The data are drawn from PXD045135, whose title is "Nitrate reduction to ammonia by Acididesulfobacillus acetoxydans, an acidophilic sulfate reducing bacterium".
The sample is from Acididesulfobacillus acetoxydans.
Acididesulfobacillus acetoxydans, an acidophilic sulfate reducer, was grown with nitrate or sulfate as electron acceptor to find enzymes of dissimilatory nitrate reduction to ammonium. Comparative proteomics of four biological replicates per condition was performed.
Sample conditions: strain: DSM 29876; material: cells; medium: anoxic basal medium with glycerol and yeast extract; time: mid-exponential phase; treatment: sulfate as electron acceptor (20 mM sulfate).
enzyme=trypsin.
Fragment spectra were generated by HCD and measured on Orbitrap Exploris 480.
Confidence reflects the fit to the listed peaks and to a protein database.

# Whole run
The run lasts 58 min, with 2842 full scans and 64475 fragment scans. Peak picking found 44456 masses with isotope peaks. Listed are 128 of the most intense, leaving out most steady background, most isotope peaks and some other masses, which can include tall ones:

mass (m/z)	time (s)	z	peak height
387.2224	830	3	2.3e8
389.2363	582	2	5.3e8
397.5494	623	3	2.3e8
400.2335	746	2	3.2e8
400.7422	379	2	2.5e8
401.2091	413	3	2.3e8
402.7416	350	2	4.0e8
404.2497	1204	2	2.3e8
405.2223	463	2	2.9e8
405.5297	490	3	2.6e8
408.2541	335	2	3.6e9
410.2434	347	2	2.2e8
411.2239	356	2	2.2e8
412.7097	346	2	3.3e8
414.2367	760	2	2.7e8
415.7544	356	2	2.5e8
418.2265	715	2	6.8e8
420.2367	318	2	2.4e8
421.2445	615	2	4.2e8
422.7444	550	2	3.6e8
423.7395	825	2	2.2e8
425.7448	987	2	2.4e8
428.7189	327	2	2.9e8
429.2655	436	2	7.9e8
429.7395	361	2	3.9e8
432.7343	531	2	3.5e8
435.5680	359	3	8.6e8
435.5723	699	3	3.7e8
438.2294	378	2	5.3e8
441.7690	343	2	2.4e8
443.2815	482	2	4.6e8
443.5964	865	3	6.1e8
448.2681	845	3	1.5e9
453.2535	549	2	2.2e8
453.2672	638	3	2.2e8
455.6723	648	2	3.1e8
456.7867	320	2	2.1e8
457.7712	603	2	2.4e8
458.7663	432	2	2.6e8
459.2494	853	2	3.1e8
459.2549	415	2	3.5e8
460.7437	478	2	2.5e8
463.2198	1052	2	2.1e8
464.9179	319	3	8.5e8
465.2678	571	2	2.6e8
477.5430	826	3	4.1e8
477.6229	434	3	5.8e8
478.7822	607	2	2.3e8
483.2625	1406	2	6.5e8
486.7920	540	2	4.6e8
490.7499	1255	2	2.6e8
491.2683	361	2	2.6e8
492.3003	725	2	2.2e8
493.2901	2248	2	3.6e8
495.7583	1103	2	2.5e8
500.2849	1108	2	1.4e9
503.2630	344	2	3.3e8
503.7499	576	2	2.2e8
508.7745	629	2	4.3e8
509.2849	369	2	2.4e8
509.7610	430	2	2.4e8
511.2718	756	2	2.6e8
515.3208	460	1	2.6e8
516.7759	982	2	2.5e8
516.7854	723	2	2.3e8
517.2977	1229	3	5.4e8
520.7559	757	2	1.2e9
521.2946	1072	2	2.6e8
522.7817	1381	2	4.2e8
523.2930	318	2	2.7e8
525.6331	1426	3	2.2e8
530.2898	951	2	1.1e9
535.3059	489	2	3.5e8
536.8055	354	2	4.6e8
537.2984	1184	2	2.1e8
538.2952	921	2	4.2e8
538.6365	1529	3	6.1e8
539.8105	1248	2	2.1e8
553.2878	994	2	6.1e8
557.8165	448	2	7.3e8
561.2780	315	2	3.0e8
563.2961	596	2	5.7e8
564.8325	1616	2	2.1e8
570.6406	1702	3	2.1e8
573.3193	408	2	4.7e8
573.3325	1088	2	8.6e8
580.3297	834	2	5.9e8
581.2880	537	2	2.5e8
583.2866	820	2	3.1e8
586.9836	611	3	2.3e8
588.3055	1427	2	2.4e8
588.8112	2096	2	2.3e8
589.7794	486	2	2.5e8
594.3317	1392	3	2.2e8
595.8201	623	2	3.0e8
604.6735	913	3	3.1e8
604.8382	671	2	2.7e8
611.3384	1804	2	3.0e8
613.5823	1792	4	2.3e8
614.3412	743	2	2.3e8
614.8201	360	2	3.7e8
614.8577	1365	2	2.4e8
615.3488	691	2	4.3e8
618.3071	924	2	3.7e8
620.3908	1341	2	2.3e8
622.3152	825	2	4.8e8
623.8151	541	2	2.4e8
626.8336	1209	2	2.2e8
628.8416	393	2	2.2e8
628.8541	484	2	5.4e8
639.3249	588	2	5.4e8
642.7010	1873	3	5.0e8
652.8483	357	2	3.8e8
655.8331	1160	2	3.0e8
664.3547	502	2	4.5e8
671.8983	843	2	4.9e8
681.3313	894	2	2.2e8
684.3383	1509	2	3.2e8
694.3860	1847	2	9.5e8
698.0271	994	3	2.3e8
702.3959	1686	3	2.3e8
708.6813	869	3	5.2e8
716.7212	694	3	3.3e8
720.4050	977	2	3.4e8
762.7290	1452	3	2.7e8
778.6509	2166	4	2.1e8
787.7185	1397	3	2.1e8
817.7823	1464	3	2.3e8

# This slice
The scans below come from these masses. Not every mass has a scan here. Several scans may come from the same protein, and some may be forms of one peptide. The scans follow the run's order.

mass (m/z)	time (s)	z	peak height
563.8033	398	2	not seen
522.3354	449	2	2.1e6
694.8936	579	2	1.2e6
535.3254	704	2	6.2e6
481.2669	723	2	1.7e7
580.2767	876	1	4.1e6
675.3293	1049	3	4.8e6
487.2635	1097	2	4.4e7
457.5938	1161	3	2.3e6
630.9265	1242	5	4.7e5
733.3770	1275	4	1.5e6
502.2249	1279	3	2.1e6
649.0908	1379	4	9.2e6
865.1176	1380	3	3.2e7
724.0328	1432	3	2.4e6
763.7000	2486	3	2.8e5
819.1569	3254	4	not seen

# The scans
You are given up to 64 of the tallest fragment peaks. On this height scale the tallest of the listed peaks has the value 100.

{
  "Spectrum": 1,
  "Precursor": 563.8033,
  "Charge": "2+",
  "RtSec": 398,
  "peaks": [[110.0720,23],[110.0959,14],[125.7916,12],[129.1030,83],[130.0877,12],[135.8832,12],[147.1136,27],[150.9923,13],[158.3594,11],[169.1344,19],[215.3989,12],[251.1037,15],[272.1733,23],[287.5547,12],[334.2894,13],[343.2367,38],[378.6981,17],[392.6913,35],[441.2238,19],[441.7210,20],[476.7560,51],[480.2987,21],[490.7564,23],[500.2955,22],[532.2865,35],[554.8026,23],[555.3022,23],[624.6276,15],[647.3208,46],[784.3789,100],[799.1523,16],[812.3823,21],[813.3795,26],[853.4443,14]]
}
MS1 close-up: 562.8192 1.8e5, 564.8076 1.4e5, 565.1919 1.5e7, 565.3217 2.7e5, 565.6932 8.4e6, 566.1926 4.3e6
Peaks accounted for:
| m/z | ion |
|---|---|
| 147.1136 | y1 +K |
| 343.2367 | y3 +PV |
| 480.2987 | y4 +H |
| 532.2865 | b4 |
| 647.3208 | b5 +D |
| 784.3789 | b6 +H |
| 392.6913 | b6++ |
| 441.2238 | b7++ +P |
| 490.7564 | b8++ +V |
| 129.1030 | y1-H2O |
| 130.0877 | y1-NH3 |
| 554.8026 | parent-H2O++ |
| 555.3022 | parent-NH3++ |
| 110.0720 | imm H |
| 441.7210 | b7++ isotope |
Best candidate: FLRDDHPVK
Assignment confidence: 0.90
Other candidates: none
Protein: RNA polymerase sigma factor (DEACI_2546, A0A8S0XC67)

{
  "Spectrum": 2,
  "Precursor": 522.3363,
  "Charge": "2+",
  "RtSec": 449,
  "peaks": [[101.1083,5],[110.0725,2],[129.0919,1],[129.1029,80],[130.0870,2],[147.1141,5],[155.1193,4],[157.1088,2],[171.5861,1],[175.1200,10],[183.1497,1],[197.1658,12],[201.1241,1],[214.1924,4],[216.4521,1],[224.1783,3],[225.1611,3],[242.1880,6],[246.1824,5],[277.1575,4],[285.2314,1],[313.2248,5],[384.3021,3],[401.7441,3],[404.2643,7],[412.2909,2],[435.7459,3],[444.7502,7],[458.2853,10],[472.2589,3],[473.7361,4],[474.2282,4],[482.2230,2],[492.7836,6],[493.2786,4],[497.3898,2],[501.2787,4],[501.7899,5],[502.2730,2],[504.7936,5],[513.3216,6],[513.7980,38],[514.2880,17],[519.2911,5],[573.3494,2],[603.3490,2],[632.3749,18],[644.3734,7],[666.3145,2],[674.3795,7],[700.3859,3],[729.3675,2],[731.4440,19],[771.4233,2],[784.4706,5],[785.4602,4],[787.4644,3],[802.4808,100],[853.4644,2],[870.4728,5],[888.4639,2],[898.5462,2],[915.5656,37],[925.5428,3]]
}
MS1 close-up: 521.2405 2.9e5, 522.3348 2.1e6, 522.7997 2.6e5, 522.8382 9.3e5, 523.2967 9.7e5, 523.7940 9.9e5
Peaks accounted for:
| m/z | ion |
|---|---|
| 147.1141 | y1 +K |
| 404.2643 | y3 +RT |
| 519.2911 | y4 +D |
| 632.3749 | y5 +L |
| 731.4440 | y6 +V |
| 802.4808 | y7 +A |
| 401.7441 | y7++ |
| 915.5656 | y8 +I |
| 458.2853 | y8++ |
| 242.1880 | b2 +KI |
| 313.2248 | b3 +A |
| 412.2909 | b4 +V |
| 129.1029 | y1-H2O |
| 130.0870 | y1-NH3 |
| 501.2787 | y4-H2O |
| 784.4706 | y7-H2O |
| 785.4602 | y7-NH3 |
| 898.5462 | y8-NH3 |
| 224.1783 | b2-H2O |
| 225.1611 | b2-NH3 |
| 101.1083 | a1 |
| 214.1924 | a2 |
| 285.2314 | a3 |
Best candidate: KIAVLDRTK
Assignment confidence: 0.99
Other candidates: none
Protein: Pyruvate:ferredoxin oxidoreductase (DEACI_1060, A0A8S0XVN2)

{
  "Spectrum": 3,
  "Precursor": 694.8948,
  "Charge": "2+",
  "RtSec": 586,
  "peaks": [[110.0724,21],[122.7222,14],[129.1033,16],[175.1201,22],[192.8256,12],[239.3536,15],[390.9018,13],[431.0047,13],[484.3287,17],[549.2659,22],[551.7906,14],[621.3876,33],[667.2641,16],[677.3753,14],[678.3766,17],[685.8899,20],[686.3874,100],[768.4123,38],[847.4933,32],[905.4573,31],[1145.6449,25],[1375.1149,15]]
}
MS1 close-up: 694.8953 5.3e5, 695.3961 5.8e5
Peaks accounted for:
| m/z | ion |
|---|---|
| 175.1201 | y1 +R |
| 484.3287 | y4 +PVL |
| 621.3876 | y5 +H |
| 847.4933 | y7 +PE |
| 1145.6449 | y10 +ALN |
| 768.4123 | b7 |
| 905.4573 | b8 +H |
| 685.8899 | parent-H2O++ |
| 686.3874 | parent-NH3++ |
| 110.0724 | imm H |
Best candidate: SRALNPEHPVLR
Assignment confidence: 0.90
Other candidates: none
Protein: Pyruvate:ferredoxin oxidoreductase (DEACI_1060, A0A8S0XVN2)

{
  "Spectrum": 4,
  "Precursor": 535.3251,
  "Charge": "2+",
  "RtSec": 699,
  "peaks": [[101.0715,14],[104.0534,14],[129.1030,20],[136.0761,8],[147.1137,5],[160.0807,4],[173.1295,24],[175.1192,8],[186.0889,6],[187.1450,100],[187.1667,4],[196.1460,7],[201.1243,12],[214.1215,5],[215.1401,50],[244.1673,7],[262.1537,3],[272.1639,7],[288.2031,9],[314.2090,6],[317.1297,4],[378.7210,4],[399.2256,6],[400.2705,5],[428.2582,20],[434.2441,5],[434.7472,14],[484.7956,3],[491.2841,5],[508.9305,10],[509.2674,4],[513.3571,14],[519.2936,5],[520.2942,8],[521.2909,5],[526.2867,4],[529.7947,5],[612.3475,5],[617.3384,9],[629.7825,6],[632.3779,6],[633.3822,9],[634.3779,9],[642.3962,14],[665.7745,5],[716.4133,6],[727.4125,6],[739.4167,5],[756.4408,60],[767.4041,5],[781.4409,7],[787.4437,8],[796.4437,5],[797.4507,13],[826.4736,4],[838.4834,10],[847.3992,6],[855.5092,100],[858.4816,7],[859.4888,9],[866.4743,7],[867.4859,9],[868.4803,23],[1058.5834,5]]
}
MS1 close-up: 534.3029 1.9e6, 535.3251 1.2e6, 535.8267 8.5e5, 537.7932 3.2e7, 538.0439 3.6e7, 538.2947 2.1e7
Peaks accounted for:
| m/z | ion |
|---|---|
| 147.1137 | y1 +K |
| 244.1673 | y2 +P |
| 400.2705 | y3 +R |
| 513.3571 | y4 +I |
| 642.3962 | y5 +E |
| 756.4408 | y6 +N |
| 378.7210 | y6++ |
| 855.5092 | y7 +V |
| 484.7956 | y8++ +I |
| 215.1401 | b2 +TI |
| 314.2090 | b3 +V |
| 428.2582 | b4 +N |
| 826.4736 | b7 +EIR |
| 129.1030 | y1-H2O |
| 739.4167 | y6-NH3 |
| 838.4834 | y7-NH3 |
| 187.1450 | a2 |
| 214.1215 | VN internal |
Best candidate: TIVNEIRPK
Assignment confidence: 0.99
Other candidates: none
Protein: Dihydroorotate dehydrogenase B (NAD(+)), catalytic subunit (DEACI_1593, A0A8S0X4N5)
Probably co-isolated: SLAYLKESR (2+), giving y1 175.1192, b2 201.1243, y2 262.1537, b3 272.1639, y4 519.2936, y5 632.3779, y7 866.4743

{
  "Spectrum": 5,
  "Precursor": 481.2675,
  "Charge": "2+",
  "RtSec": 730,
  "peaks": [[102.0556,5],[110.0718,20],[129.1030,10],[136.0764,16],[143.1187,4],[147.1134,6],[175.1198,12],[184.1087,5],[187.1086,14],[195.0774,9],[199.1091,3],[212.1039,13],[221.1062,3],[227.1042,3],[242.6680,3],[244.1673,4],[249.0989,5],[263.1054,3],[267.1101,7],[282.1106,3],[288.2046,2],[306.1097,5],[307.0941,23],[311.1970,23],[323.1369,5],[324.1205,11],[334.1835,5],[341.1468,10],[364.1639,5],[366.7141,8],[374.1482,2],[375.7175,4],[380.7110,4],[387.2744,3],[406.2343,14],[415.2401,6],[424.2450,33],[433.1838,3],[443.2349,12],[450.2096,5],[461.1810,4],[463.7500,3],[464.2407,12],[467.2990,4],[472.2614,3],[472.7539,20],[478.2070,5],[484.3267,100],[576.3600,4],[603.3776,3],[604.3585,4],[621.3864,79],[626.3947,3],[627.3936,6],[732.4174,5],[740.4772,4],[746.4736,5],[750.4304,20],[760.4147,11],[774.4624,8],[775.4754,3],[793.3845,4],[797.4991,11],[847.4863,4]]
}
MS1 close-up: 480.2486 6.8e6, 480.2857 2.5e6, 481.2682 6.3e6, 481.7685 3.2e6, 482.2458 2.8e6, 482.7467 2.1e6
Relative to scan 3, the neutral mass is about 427.25 Da lighter. The peaks in common include scan 3's y1, y4, y5 and y7. Shifted by that mass: scan 3's b8 to 478.2070 (b4 here).
Peaks accounted for:
| m/z | ion |
|---|---|
| 175.1198 | y1 +R |
| 288.2046 | y2 +L |
| 387.2744 | y3 +V |
| 484.3267 | y4 +P |
| 242.6680 | y4++ |
| 621.3864 | y5 +H |
| 311.1970 | y5++ |
| 750.4304 | y6 +E |
| 375.7175 | y6++ |
| 847.4863 | y7 +P |
| 424.2450 | y7++ |
| 212.1039 | b2 +NP |
| 341.1468 | b3 +E |
| 478.2070 | b4 +H |
| 467.2990 | y4-NH3 |
| 604.3585 | y5-NH3 |
| 732.4174 | y6-H2O |
| 366.7141 | y6-H2O++ |
| 415.2401 | y7-H2O++ |
| 195.0774 | b2-NH3 |
| 323.1369 | b3-H2O |
| 324.1205 | b3-NH3 |
| 461.1810 | b4-NH3 |
| 184.1087 | a2 |
| 450.2096 | a4 |
| 472.2614 | parent-H2O++ |
| 472.7539 | parent-NH3++ |
| 199.1091 | PE-CO internal |
| 227.1042 | PE internal |
| 249.0989 | EH-H2O internal |
| 267.1101 | EH internal |
| 364.1639 | PEH internal |
| 102.0556 | imm E |
| 110.0718 | imm H |
Best candidate: NPEHPVLR
Assignment confidence: 0.99
Other candidates: none
Protein: Pyruvate:ferredoxin oxidoreductase (DEACI_1060, A0A8S0XVN2)

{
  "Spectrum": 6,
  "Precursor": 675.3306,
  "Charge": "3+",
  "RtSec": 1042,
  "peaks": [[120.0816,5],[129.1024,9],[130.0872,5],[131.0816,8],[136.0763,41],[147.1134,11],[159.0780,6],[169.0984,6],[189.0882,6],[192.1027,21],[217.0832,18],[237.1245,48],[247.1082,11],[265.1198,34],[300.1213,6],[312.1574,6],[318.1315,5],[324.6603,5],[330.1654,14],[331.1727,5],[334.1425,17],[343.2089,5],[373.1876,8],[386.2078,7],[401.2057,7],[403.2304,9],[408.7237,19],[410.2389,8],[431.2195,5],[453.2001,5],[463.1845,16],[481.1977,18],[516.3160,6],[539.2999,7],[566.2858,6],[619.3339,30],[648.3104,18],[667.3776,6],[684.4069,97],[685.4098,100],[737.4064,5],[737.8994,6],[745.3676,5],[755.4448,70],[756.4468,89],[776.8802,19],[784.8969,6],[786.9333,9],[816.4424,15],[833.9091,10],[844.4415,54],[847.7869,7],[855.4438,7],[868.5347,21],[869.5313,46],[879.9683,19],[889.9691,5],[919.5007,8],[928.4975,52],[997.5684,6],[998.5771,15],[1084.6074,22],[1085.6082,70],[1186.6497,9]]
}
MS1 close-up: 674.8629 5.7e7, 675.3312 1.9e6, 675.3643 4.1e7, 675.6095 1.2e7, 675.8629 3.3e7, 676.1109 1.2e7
Peaks accounted for:
| m/z | ion |
|---|---|
| 776.8802 | y13++ |
| 833.9091 | y14++ +N |
| 159.0780 | b2 +GT |
| 131.0816 | a2 |
| 120.0816 | imm F |
| 136.0763 | imm Y |
Best candidate: GTAQNPDIYFQGREASNR
Assignment confidence: 0.60
Other candidates: none
Protein: Pyruvate:ferredoxin oxidoreductase (DEACI_1060, A0A8S0XVN2), if the peptide is right
Probably co-isolated: YTSEIAPALQQK (2+), giving y1 147.1134, b2 265.1198, y3 403.2304, y4 516.3160, y6 684.4069, y7 755.4448, y9 997.5684

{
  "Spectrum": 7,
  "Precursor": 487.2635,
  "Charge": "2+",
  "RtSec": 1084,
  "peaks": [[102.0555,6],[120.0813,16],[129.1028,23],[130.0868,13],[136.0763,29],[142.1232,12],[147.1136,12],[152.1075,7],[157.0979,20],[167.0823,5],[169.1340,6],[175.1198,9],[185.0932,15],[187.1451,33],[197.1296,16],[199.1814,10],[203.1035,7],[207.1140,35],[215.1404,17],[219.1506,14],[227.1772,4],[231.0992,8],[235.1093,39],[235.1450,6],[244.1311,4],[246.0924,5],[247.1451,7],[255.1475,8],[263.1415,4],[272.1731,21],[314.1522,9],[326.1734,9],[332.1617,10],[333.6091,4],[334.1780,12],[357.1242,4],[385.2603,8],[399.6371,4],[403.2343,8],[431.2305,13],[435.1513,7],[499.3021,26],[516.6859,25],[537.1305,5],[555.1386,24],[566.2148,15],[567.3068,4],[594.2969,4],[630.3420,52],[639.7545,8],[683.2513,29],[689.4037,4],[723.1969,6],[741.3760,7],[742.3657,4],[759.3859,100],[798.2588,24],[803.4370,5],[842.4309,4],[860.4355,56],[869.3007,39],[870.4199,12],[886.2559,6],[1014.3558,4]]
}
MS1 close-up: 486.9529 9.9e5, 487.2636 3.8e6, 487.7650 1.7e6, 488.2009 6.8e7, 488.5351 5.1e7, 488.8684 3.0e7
Peaks accounted for:
| m/z | ion |
|---|---|
| 175.1198 | y1 +R |
| 272.1731 | y2 +P |
| 385.2603 | y3 +L |
| 499.3021 | y4 +N |
| 630.3420 | y5 +M |
| 759.3859 | y6 +E |
| 860.4355 | y7 +T |
| 215.1404 | b2 +LT |
| 255.1475 | y2-NH3 |
| 741.3760 | y6-H2O |
| 742.3657 | y6-NH3 |
| 842.4309 | y7-H2O |
| 197.1296 | b2-H2O |
| 326.1734 | b3-H2O |
| 187.1451 | a2 |
| 102.0555 | imm E |
Best candidate: LTEMNLPR
Assignment confidence: 0.99
Other candidates: none
Protein: RNA polymerase sigma factor (DEACI_2546, A0A8S0XC67)

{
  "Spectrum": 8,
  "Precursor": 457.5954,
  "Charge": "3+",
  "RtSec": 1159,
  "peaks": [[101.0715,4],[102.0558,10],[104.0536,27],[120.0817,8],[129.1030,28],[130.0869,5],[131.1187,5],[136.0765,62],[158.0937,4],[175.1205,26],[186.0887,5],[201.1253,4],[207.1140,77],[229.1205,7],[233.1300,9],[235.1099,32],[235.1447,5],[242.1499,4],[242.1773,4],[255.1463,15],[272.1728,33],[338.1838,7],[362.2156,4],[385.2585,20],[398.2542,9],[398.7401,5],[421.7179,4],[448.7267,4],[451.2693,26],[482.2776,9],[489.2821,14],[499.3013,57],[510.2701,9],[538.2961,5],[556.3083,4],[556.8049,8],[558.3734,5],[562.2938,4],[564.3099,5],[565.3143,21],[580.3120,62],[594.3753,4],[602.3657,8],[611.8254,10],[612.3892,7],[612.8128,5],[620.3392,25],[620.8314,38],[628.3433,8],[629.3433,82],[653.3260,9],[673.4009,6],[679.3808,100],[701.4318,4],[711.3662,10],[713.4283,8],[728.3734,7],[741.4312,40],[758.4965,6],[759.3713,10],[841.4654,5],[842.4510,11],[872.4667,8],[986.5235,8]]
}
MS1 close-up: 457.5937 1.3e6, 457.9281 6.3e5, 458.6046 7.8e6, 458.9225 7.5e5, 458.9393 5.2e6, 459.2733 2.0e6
Against scan 7, the neutral mass is about 397.25 Da heavier. Recurring here: that scan's y1, y2, y3 and y4. Moved by the same mass: scan 7's b2 to 612.3892 (b5 here).
Peaks accounted for:
| m/z | ion |
|---|---|
| 175.1205 | y1 +R |
| 272.1728 | y2 +P |
| 385.2585 | y3 +L |
| 499.3013 | y4 +N |
| 565.3143 | y9++ |
| 629.3433 | y10++ +Q |
| 242.1499 | b2 +IQ |
| 398.2542 | b3 +R |
| 612.3892 | b5 +LT |
| 741.4312 | b6 +E |
| 872.4667 | b7 +M |
| 986.5235 | b8 +N |
| 158.0937 | y1-NH3 |
| 255.1463 | y2-NH3 |
| 482.2776 | y4-NH3 |
| 421.7179 | y7-H2O++ |
| 556.3083 | y9-H2O++ |
| 556.8049 | y9-NH3++ |
| 620.3392 | y10-H2O++ |
| 620.8314 | y10-NH3++ |
| 594.3753 | b5-H2O |
| 362.2156 | b6-H2O++ |
| 101.0715 | imm Q |
| 102.0558 | imm E |
| 104.0536 | imm M |
Best candidate: IQRLTEMNLPR
Assignment confidence: 0.99
Other candidates: none
Protein: RNA polymerase sigma factor (DEACI_2546, A0A8S0XC67)
Probably co-isolated: AYVELYR (2+), giving b2 235.1099, y2 338.1838, y3 451.2693, y4 580.3120, y5 679.3808, y6 842.4510

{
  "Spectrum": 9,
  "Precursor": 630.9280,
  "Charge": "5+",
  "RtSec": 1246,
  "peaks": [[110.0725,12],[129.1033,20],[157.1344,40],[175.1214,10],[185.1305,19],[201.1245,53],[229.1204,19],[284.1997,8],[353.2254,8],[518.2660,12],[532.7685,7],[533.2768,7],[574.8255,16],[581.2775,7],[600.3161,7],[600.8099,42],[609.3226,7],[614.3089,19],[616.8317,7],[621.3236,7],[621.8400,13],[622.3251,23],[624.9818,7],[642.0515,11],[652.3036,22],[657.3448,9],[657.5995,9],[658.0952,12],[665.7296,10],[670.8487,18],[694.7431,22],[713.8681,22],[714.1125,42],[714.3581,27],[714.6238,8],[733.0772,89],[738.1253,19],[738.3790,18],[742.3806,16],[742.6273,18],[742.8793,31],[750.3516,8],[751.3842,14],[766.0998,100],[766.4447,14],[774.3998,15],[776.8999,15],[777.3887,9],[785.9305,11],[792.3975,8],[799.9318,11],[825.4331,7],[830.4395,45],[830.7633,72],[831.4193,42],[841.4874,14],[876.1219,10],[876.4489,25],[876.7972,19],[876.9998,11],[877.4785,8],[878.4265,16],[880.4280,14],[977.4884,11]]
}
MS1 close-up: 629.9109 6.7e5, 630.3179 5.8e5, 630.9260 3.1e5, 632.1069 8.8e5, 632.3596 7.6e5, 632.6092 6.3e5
Peaks accounted for:
| m/z | ion |
|---|---|
| 175.1214 | y1 +R |
| 532.7685 | y9++ |
| 614.3089 | y10++ +Y |
| 670.8487 | y11++ +I |
| 518.2660 | y13+++ +PD |
| 830.4395 | y22+++ |
| 876.1219 | y23+++ +H |
| 185.1305 | b2 +AL |
| 799.9318 | b15++ |
| 157.1344 | a2 |
| 110.0725 | imm H |
| 876.4489 | y23+++ isotope |
Best candidate: ALNPEHPVLRGTAQNPDIYFQGREASNR
Assignment confidence: 0.90
Other candidates: none
Protein: Pyruvate:ferredoxin oxidoreductase (DEACI_1060, A0A8S0XVN2)

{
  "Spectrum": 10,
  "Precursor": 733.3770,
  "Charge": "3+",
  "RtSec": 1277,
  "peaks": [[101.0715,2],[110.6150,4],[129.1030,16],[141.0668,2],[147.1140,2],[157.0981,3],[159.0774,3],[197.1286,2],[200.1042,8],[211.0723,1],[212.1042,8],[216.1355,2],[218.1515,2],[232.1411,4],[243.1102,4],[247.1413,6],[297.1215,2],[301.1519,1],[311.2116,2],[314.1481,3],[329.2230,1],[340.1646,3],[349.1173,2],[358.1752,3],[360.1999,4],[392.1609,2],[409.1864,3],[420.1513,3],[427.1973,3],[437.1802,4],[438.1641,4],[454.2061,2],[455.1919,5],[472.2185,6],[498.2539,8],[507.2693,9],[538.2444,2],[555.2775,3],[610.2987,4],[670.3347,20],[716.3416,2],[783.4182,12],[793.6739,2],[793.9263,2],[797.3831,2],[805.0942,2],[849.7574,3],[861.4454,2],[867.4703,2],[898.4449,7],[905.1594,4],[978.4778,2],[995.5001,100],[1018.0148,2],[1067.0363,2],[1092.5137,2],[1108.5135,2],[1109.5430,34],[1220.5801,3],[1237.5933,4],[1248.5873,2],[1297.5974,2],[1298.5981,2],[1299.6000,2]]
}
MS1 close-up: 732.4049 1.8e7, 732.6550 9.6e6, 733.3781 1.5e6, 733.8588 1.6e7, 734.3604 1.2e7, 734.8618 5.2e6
Peaks accounted for:
| m/z | ion |
|---|---|
| 232.1411 | y2 +GR |
| 360.1999 | y3 +Q |
| 507.2693 | y4 +F |
| 670.3347 | y5 +Y |
| 783.4182 | y6 +I |
| 898.4449 | y7 +D |
| 995.5001 | y8 +P |
| 498.2539 | y8++ |
| 1109.5430 | y9 +N |
| 555.2775 | y9++ |
| 1237.5933 | y10 +Q |
| 978.4778 | y8-NH3 |
| 1092.5137 | y9-NH3 |
| 1220.5801 | y10-NH3 |
| 610.2987 | y10-H2O++ |
| 141.0668 | GT-H2O internal |
| 159.0774 | GT internal |
| 197.1286 | PV internal |
| 200.1042 | AQ internal |
| 212.1042 | NP internal |
| 243.1102 | QN internal |
| 301.1519 | TAQ internal |
| 314.1481 | AQN internal |
| 340.1646 | QNP internal |
| 358.1752 | GTAQ internal |
| 455.1919 | QNPD internal |
| 101.0715 | imm Q |
Best candidate: EHPVLRGTAQNPDIYFQGR
Assignment confidence: 0.99
Other candidates: none
Protein: Pyruvate:ferredoxin oxidoreductase (DEACI_1060, A0A8S0XVN2)

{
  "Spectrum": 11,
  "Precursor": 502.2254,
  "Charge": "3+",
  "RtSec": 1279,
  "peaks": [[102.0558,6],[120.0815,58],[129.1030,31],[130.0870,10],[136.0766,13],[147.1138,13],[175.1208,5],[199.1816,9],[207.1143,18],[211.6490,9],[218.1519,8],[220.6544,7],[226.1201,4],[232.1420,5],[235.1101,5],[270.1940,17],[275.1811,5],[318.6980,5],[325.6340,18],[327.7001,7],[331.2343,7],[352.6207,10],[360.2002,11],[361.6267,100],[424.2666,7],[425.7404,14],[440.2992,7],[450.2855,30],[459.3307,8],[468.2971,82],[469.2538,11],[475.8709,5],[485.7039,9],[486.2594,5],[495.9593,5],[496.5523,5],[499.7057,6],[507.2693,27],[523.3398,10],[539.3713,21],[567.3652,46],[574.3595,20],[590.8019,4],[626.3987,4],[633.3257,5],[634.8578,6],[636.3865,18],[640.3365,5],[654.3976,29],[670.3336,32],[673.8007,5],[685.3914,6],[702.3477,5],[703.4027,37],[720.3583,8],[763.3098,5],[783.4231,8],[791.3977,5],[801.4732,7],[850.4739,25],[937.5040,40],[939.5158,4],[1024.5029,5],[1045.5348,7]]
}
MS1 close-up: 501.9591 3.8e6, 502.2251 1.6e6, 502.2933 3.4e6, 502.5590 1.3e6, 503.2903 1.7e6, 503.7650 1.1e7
Compared with scan 10, the neutral mass is about 693.45 Da lighter. Recurring here: that scan's y2, y3, y4, y5 and y6.
Peaks accounted for:
| m/z | ion |
|---|---|
| 175.1208 | y1 +R |
| 232.1420 | y2 +G |
| 360.2002 | y3 +Q |
| 507.2693 | y4 +F |
| 670.3336 | y5 +Y |
| 783.4231 | y6 +I |
| 673.8007 | y11++ |
| 496.5523 | parent-NH3+++ |
| 120.0815 | imm F |
| 136.0766 | imm Y |
Best candidate: GTAQNPDIYFQGR plus a calcium ion in place of two protons (+37.947 Da), site not determined
Assignment confidence: 0.75
Other candidates: none
Protein: Pyruvate:ferredoxin oxidoreductase (DEACI_1060, A0A8S0XVN2), if the peptide is right

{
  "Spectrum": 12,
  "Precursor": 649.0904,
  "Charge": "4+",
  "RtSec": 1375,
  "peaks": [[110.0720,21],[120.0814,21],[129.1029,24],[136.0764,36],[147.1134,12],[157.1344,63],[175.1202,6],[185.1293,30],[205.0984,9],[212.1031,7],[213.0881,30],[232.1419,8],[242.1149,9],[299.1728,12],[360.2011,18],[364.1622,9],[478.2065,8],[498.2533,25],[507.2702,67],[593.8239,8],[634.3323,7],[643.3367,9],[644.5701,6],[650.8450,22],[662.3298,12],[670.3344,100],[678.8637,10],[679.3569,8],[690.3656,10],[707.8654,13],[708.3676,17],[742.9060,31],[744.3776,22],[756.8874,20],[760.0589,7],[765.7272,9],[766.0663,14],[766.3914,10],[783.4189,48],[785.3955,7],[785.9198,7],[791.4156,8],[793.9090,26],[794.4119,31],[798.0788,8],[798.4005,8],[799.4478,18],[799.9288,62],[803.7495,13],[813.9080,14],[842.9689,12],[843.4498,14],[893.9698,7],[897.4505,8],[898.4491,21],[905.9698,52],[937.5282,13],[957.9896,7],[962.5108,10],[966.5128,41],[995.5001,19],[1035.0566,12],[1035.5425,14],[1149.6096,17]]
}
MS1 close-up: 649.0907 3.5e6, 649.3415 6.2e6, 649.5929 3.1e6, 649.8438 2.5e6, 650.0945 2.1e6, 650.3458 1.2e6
Against scan 10, this peptide measures about 395.22 Da heavier. The peaks in common include that scan's y2, y3, y4, y5, y6, y7, y8 and y8++.
Peaks accounted for:
| m/z | ion |
|---|---|
| 175.1202 | y1 +R |
| 232.1419 | y2 +G |
| 360.2011 | y3 +Q |
| 507.2702 | y4 +F |
| 670.3344 | y5 +Y |
| 783.4189 | y6 +I |
| 898.4491 | y7 +D |
| 995.5001 | y8 +P |
| 498.2533 | y8++ |
| 966.5128 | y17++ |
| 690.3656 | y18+++ +H |
| 765.7272 | y20+++ +PE |
| 803.7495 | y21+++ +N |
| 185.1293 | b2 +AL |
| 299.1728 | b3 +N |
| 662.3298 | b6 +PEH |
| 742.9060 | b14++ |
| 799.9288 | b15++ +N |
| 905.9698 | b17++ +PD |
| 962.5108 | b18++ +I |
| 766.3914 | y6-NH3 |
| 791.4156 | b15-NH3++ |
| 897.4505 | b17-NH3++ |
| 157.1344 | a2 |
| 634.3323 | a6 |
| 212.1031 | NP internal |
| 213.0881 | PD internal |
| 364.1622 | PEH internal |
| 478.2065 | NPEH internal |
| 110.0720 | imm H |
| 120.0814 | imm F |
| 136.0764 | imm Y |
| 766.0663 | y20+++ isotope |
Best candidate: ALNPEHPVLRGTAQNPDIYFQGR
Assignment confidence: 0.99
Other candidates: none
Protein: Pyruvate:ferredoxin oxidoreductase (DEACI_1060, A0A8S0XVN2)

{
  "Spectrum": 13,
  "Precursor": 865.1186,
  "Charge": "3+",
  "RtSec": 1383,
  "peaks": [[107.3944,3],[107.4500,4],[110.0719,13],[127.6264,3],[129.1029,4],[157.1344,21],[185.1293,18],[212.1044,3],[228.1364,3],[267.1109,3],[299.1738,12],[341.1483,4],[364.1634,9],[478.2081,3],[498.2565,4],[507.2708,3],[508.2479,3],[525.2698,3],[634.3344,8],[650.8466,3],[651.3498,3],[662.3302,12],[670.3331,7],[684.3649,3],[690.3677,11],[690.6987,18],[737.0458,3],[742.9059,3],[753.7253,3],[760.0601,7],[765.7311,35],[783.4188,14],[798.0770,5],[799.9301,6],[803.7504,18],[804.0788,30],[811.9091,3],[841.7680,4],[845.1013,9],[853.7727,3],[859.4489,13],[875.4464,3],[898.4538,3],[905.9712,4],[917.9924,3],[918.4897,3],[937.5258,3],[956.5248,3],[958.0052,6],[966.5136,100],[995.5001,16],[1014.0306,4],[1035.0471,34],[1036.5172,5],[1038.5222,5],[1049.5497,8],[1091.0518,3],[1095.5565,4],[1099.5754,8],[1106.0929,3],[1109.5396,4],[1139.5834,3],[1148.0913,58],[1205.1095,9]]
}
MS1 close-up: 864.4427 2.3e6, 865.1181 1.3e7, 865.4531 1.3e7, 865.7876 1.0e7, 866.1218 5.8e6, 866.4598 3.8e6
The same neutral mass as scan 12, at another charge and at about the same time. The peaks in common include scan 12's y5, y6, y7, y8, y8++, y17++, y20+++ and y21+++.
Peaks accounted for:
| m/z | ion |
|---|---|
| 507.2708 | y4 |
| 670.3331 | y5 +Y |
| 783.4188 | y6 +I |
| 898.4538 | y7 +D |
| 995.5001 | y8 +P |
| 498.2565 | y8++ |
| 1109.5396 | y9 +N |
| 811.9091 | y14++ |
| 917.9924 | y16++ +VL |
| 966.5136 | y17++ +P |
| 1035.0471 | y18++ +H |
| 1099.5754 | y19++ +E |
| 1148.0913 | y20++ +P |
| 765.7311 | y20+++ |
| 1205.1095 | y21++ +N |
| 803.7504 | y21+++ |
| 185.1293 | b2 +AL |
| 299.1738 | b3 +N |
| 525.2698 | b5 +PE |
| 662.3302 | b6 +H |
| 742.9059 | b14++ |
| 799.9301 | b15++ +N |
| 905.9712 | b17++ +PD |
| 958.0052 | y17-NH3++ |
| 1091.0518 | y19-NH3++ |
| 1139.5834 | y20-NH3++ |
| 508.2479 | b5-NH3 |
| 157.1344 | a2 |
| 634.3344 | a6 |
| 859.4489 | parent-NH3+++ |
| 212.1044 | NP internal |
| 228.1364 | LN internal |
| 267.1109 | EH internal |
| 341.1483 | NPE internal |
| 364.1634 | PEH internal |
| 478.2081 | NPEH internal |
| 110.0719 | imm H |
| 804.0788 | y21+++ isotope |
| 918.4897 | y16++ isotope |
Best candidate: ALNPEHPVLRGTAQNPDIYFQGR
Assignment confidence: 0.99
Other candidates: none
Protein: Pyruvate:ferredoxin oxidoreductase (DEACI_1060, A0A8S0XVN2)

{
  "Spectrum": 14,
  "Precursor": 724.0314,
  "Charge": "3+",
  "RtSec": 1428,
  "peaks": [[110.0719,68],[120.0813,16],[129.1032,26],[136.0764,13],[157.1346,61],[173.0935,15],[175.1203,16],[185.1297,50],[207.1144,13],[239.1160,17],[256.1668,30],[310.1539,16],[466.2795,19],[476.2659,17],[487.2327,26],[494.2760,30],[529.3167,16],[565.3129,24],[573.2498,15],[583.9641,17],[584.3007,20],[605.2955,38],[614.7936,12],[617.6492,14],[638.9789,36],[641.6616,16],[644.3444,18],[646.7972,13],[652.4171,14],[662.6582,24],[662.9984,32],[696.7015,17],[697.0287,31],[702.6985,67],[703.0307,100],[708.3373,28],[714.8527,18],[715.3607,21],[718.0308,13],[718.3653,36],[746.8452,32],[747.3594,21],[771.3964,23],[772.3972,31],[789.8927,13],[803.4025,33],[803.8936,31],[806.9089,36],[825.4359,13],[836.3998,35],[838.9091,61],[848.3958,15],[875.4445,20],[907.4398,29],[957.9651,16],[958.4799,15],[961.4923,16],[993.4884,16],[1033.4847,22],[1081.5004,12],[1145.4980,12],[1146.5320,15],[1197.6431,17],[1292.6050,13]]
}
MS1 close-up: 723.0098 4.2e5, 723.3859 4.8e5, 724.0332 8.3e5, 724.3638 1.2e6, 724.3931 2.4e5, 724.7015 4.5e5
Peaks accounted for:
| m/z | ion |
|---|---|
| 175.1203 | y1 +R |
| 708.3373 | y6 |
| 836.3998 | y7 +Q |
| 487.2327 | y8++ +H |
| 1145.4980 | y10 +GD |
| 573.2498 | y10++ |
| 646.7972 | y11++ +F |
| 746.8452 | y13++ +SI |
| 803.4025 | y14++ +L |
| 838.9091 | y15++ +A |
| 907.4398 | y16++ +H |
| 957.9651 | y17++ +T |
| 638.9789 | y17+++ |
| 993.4884 | y18++ +A |
| 662.6582 | y18+++ |
| 185.1297 | b2 +AL |
| 256.1668 | b3 +A |
| 494.2760 | b5 +TH |
| 565.3129 | b6 +A |
| 1197.6431 | b12 |
| 239.1160 | y4-NH3++ |
| 529.3167 | y5-CH4SO |
| 644.3444 | y6-CH4SO |
| 772.3972 | y7-CH4SO |
| 614.7936 | y11-CH4SO++ |
| 714.8527 | y13-CH4SO++ |
| 771.3964 | y14-CH4SO++ |
| 806.9089 | y15-CH4SO++ |
| 875.4445 | y16-CH4SO++ |
| 476.2659 | b5-H2O |
| 157.1346 | a2 |
| 466.2795 | a5 |
| 702.6985 | parent-CH4SO+++ |
| 718.0308 | parent-H2O+++ |
| 718.3653 | parent-NH3+++ |
| 173.0935 | AT internal |
| 310.1539 | ATH internal |
| 110.0719 | imm H |
| 120.0813 | imm F |
| 662.9984 | y18+++ isotope |
| 703.0307 | parent-CH4SO+++ isotope |
| 715.3607 | y13-CH4SO++ isotope |
Best candidate: ALATHALSIFGDHQDVM(ox)ATR
Assignment confidence: 0.99
Other candidates: none
Protein: Pyruvate:ferredoxin oxidoreductase (DEACI_1060, A0A8S0XVN2)

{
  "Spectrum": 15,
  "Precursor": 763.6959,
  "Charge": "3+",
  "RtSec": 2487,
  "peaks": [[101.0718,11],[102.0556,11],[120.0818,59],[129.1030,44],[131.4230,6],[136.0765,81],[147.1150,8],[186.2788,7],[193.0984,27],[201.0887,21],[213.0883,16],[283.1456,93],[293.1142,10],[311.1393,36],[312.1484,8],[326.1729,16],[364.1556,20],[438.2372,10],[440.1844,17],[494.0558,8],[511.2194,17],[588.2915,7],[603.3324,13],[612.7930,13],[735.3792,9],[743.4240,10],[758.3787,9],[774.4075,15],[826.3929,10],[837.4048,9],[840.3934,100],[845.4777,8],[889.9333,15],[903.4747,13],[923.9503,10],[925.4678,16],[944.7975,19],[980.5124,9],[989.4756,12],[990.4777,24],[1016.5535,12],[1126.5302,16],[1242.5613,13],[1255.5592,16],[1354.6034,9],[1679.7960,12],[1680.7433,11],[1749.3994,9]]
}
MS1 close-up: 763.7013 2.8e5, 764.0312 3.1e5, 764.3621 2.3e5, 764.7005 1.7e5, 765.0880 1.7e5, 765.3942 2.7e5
Peaks accounted for:
| m/z | ion |
|---|---|
| 147.1150 | y1 +K |
| 438.2372 | y3 +YQ |
| 826.3929 | y6 +MQE |
| 1255.5592 | y9 +EHY |
| 1354.6034 | y10 +V |
| 1679.7960 | y13 +PDL |
| 840.3934 | y13++ |
| 889.9333 | y14++ +V |
| 311.1393 | b2 +FY |
| 440.1844 | b3 +E |
| 511.2194 | b4 +A |
| 129.1030 | y1-H2O |
| 283.1456 | a2 |
| 201.0887 | EA internal |
| 213.0883 | PD internal |
| 293.1142 | YE internal |
| 326.1729 | PDL internal |
| 364.1556 | YEA internal |
| 101.0718 | imm Q |
| 102.0556 | imm E |
| 120.0818 | imm F |
| 136.0765 | imm Y |
Best candidate: FYEAVPDLVEHYMQEYQK
Assignment confidence: 0.99
Other candidates: none
Protein: Pyruvate:ferredoxin oxidoreductase (DEACI_1060, A0A8S0XVN2)

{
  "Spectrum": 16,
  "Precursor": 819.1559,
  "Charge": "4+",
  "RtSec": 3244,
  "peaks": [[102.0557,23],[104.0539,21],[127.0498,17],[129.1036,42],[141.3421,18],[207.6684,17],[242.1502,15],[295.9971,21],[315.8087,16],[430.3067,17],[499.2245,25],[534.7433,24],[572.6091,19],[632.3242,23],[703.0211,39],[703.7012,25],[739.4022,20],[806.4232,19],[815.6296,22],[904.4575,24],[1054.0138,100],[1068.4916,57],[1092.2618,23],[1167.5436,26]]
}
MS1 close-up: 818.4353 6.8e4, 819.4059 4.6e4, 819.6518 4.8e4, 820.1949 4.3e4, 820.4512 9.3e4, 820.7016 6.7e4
Peaks accounted for:
| m/z | ion |
|---|---|
| 632.3242 | y15+++ |
| 1054.0138 | y17++ +PD |
| 703.0211 | y17+++ |
| 499.2245 | b8++ |
| 1068.4916 | b9 +A |
| 534.7433 | b9++ |
| 1167.5436 | b10 +V |
| 102.0557 | a1 |
| 104.0539 | imm M |
Best candidate: EASNRFYEAVPDLVEHYMQEYQKLTGR
Assignment confidence: 0.60
Other candidates: none
Protein: Pyruvate:ferredoxin oxidoreductase (DEACI_1060, A0A8S0XVN2), if the peptide is right

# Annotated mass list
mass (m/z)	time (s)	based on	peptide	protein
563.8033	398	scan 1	FLRDDHPVK	RNA polymerase sigma factor (A0A8S0XC67)
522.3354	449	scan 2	KIAVLDRTK	Pyruvate:ferredoxin oxidoreductase (A0A8S0XVN2)
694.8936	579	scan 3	SRALNPEHPVLR	Pyruvate:ferredoxin oxidoreductase (A0A8S0XVN2)
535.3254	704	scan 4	TIVNEIRPK	Dihydroorotate dehydrogenase B (NAD(+)), catalytic subunit (A0A8S0X4N5)
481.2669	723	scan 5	NPEHPVLR	Pyruvate:ferredoxin oxidoreductase (A0A8S0XVN2)
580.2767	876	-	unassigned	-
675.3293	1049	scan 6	GTAQNPDIYFQGREASNR (uncertain)	Pyruvate:ferredoxin oxidoreductase (A0A8S0XVN2), if the peptide is right
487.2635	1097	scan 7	LTEMNLPR	RNA polymerase sigma factor (A0A8S0XC67)
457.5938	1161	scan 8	IQRLTEMNLPR	RNA polymerase sigma factor (A0A8S0XC67)
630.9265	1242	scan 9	ALNPEHPVLRGTAQNPDIYFQGREASNR	Pyruvate:ferredoxin oxidoreductase (A0A8S0XVN2)
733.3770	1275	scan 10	EHPVLRGTAQNPDIYFQGR	Pyruvate:ferredoxin oxidoreductase (A0A8S0XVN2)
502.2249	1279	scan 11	GTAQNPDIYFQGR, carrying a calcium ion in place of two protons (+37.947 Da) at an undetermined site (uncertain)	Pyruvate:ferredoxin oxidoreductase (A0A8S0XVN2), if the peptide is right
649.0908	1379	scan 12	ALNPEHPVLRGTAQNPDIYFQGR	Pyruvate:ferredoxin oxidoreductase (A0A8S0XVN2)
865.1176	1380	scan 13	ALNPEHPVLRGTAQNPDIYFQGR	Pyruvate:ferredoxin oxidoreductase (A0A8S0XVN2)
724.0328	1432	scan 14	ALATHALSIFGDHQDVM(ox)ATR	Pyruvate:ferredoxin oxidoreductase (A0A8S0XVN2)
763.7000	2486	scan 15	FYEAVPDLVEHYMQEYQK	Pyruvate:ferredoxin oxidoreductase (A0A8S0XVN2)
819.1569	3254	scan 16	EASNRFYEAVPDLVEHYMQEYQKLTGR (uncertain)	Pyruvate:ferredoxin oxidoreductase (A0A8S0XVN2), if the peptide is right

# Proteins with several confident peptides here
- Scans 1, 7 and 8: 3 peptides of RNA polymerase sigma factor (DEACI_2546, A0A8S0XC67). These scans cover residues 2-12 and 102-110 of its 262 residues.
- Scans 2, 3, 5, 9, 10, 12, 13, 14 and 15: 8 peptides of Pyruvate:ferredoxin oxidoreductase (DEACI_1060, A0A8S0XVN2). These scans cover residues 115-134, 205-252 and 323-331 of its 1178 residues. Scans 6, 11 and 16 may belong here too.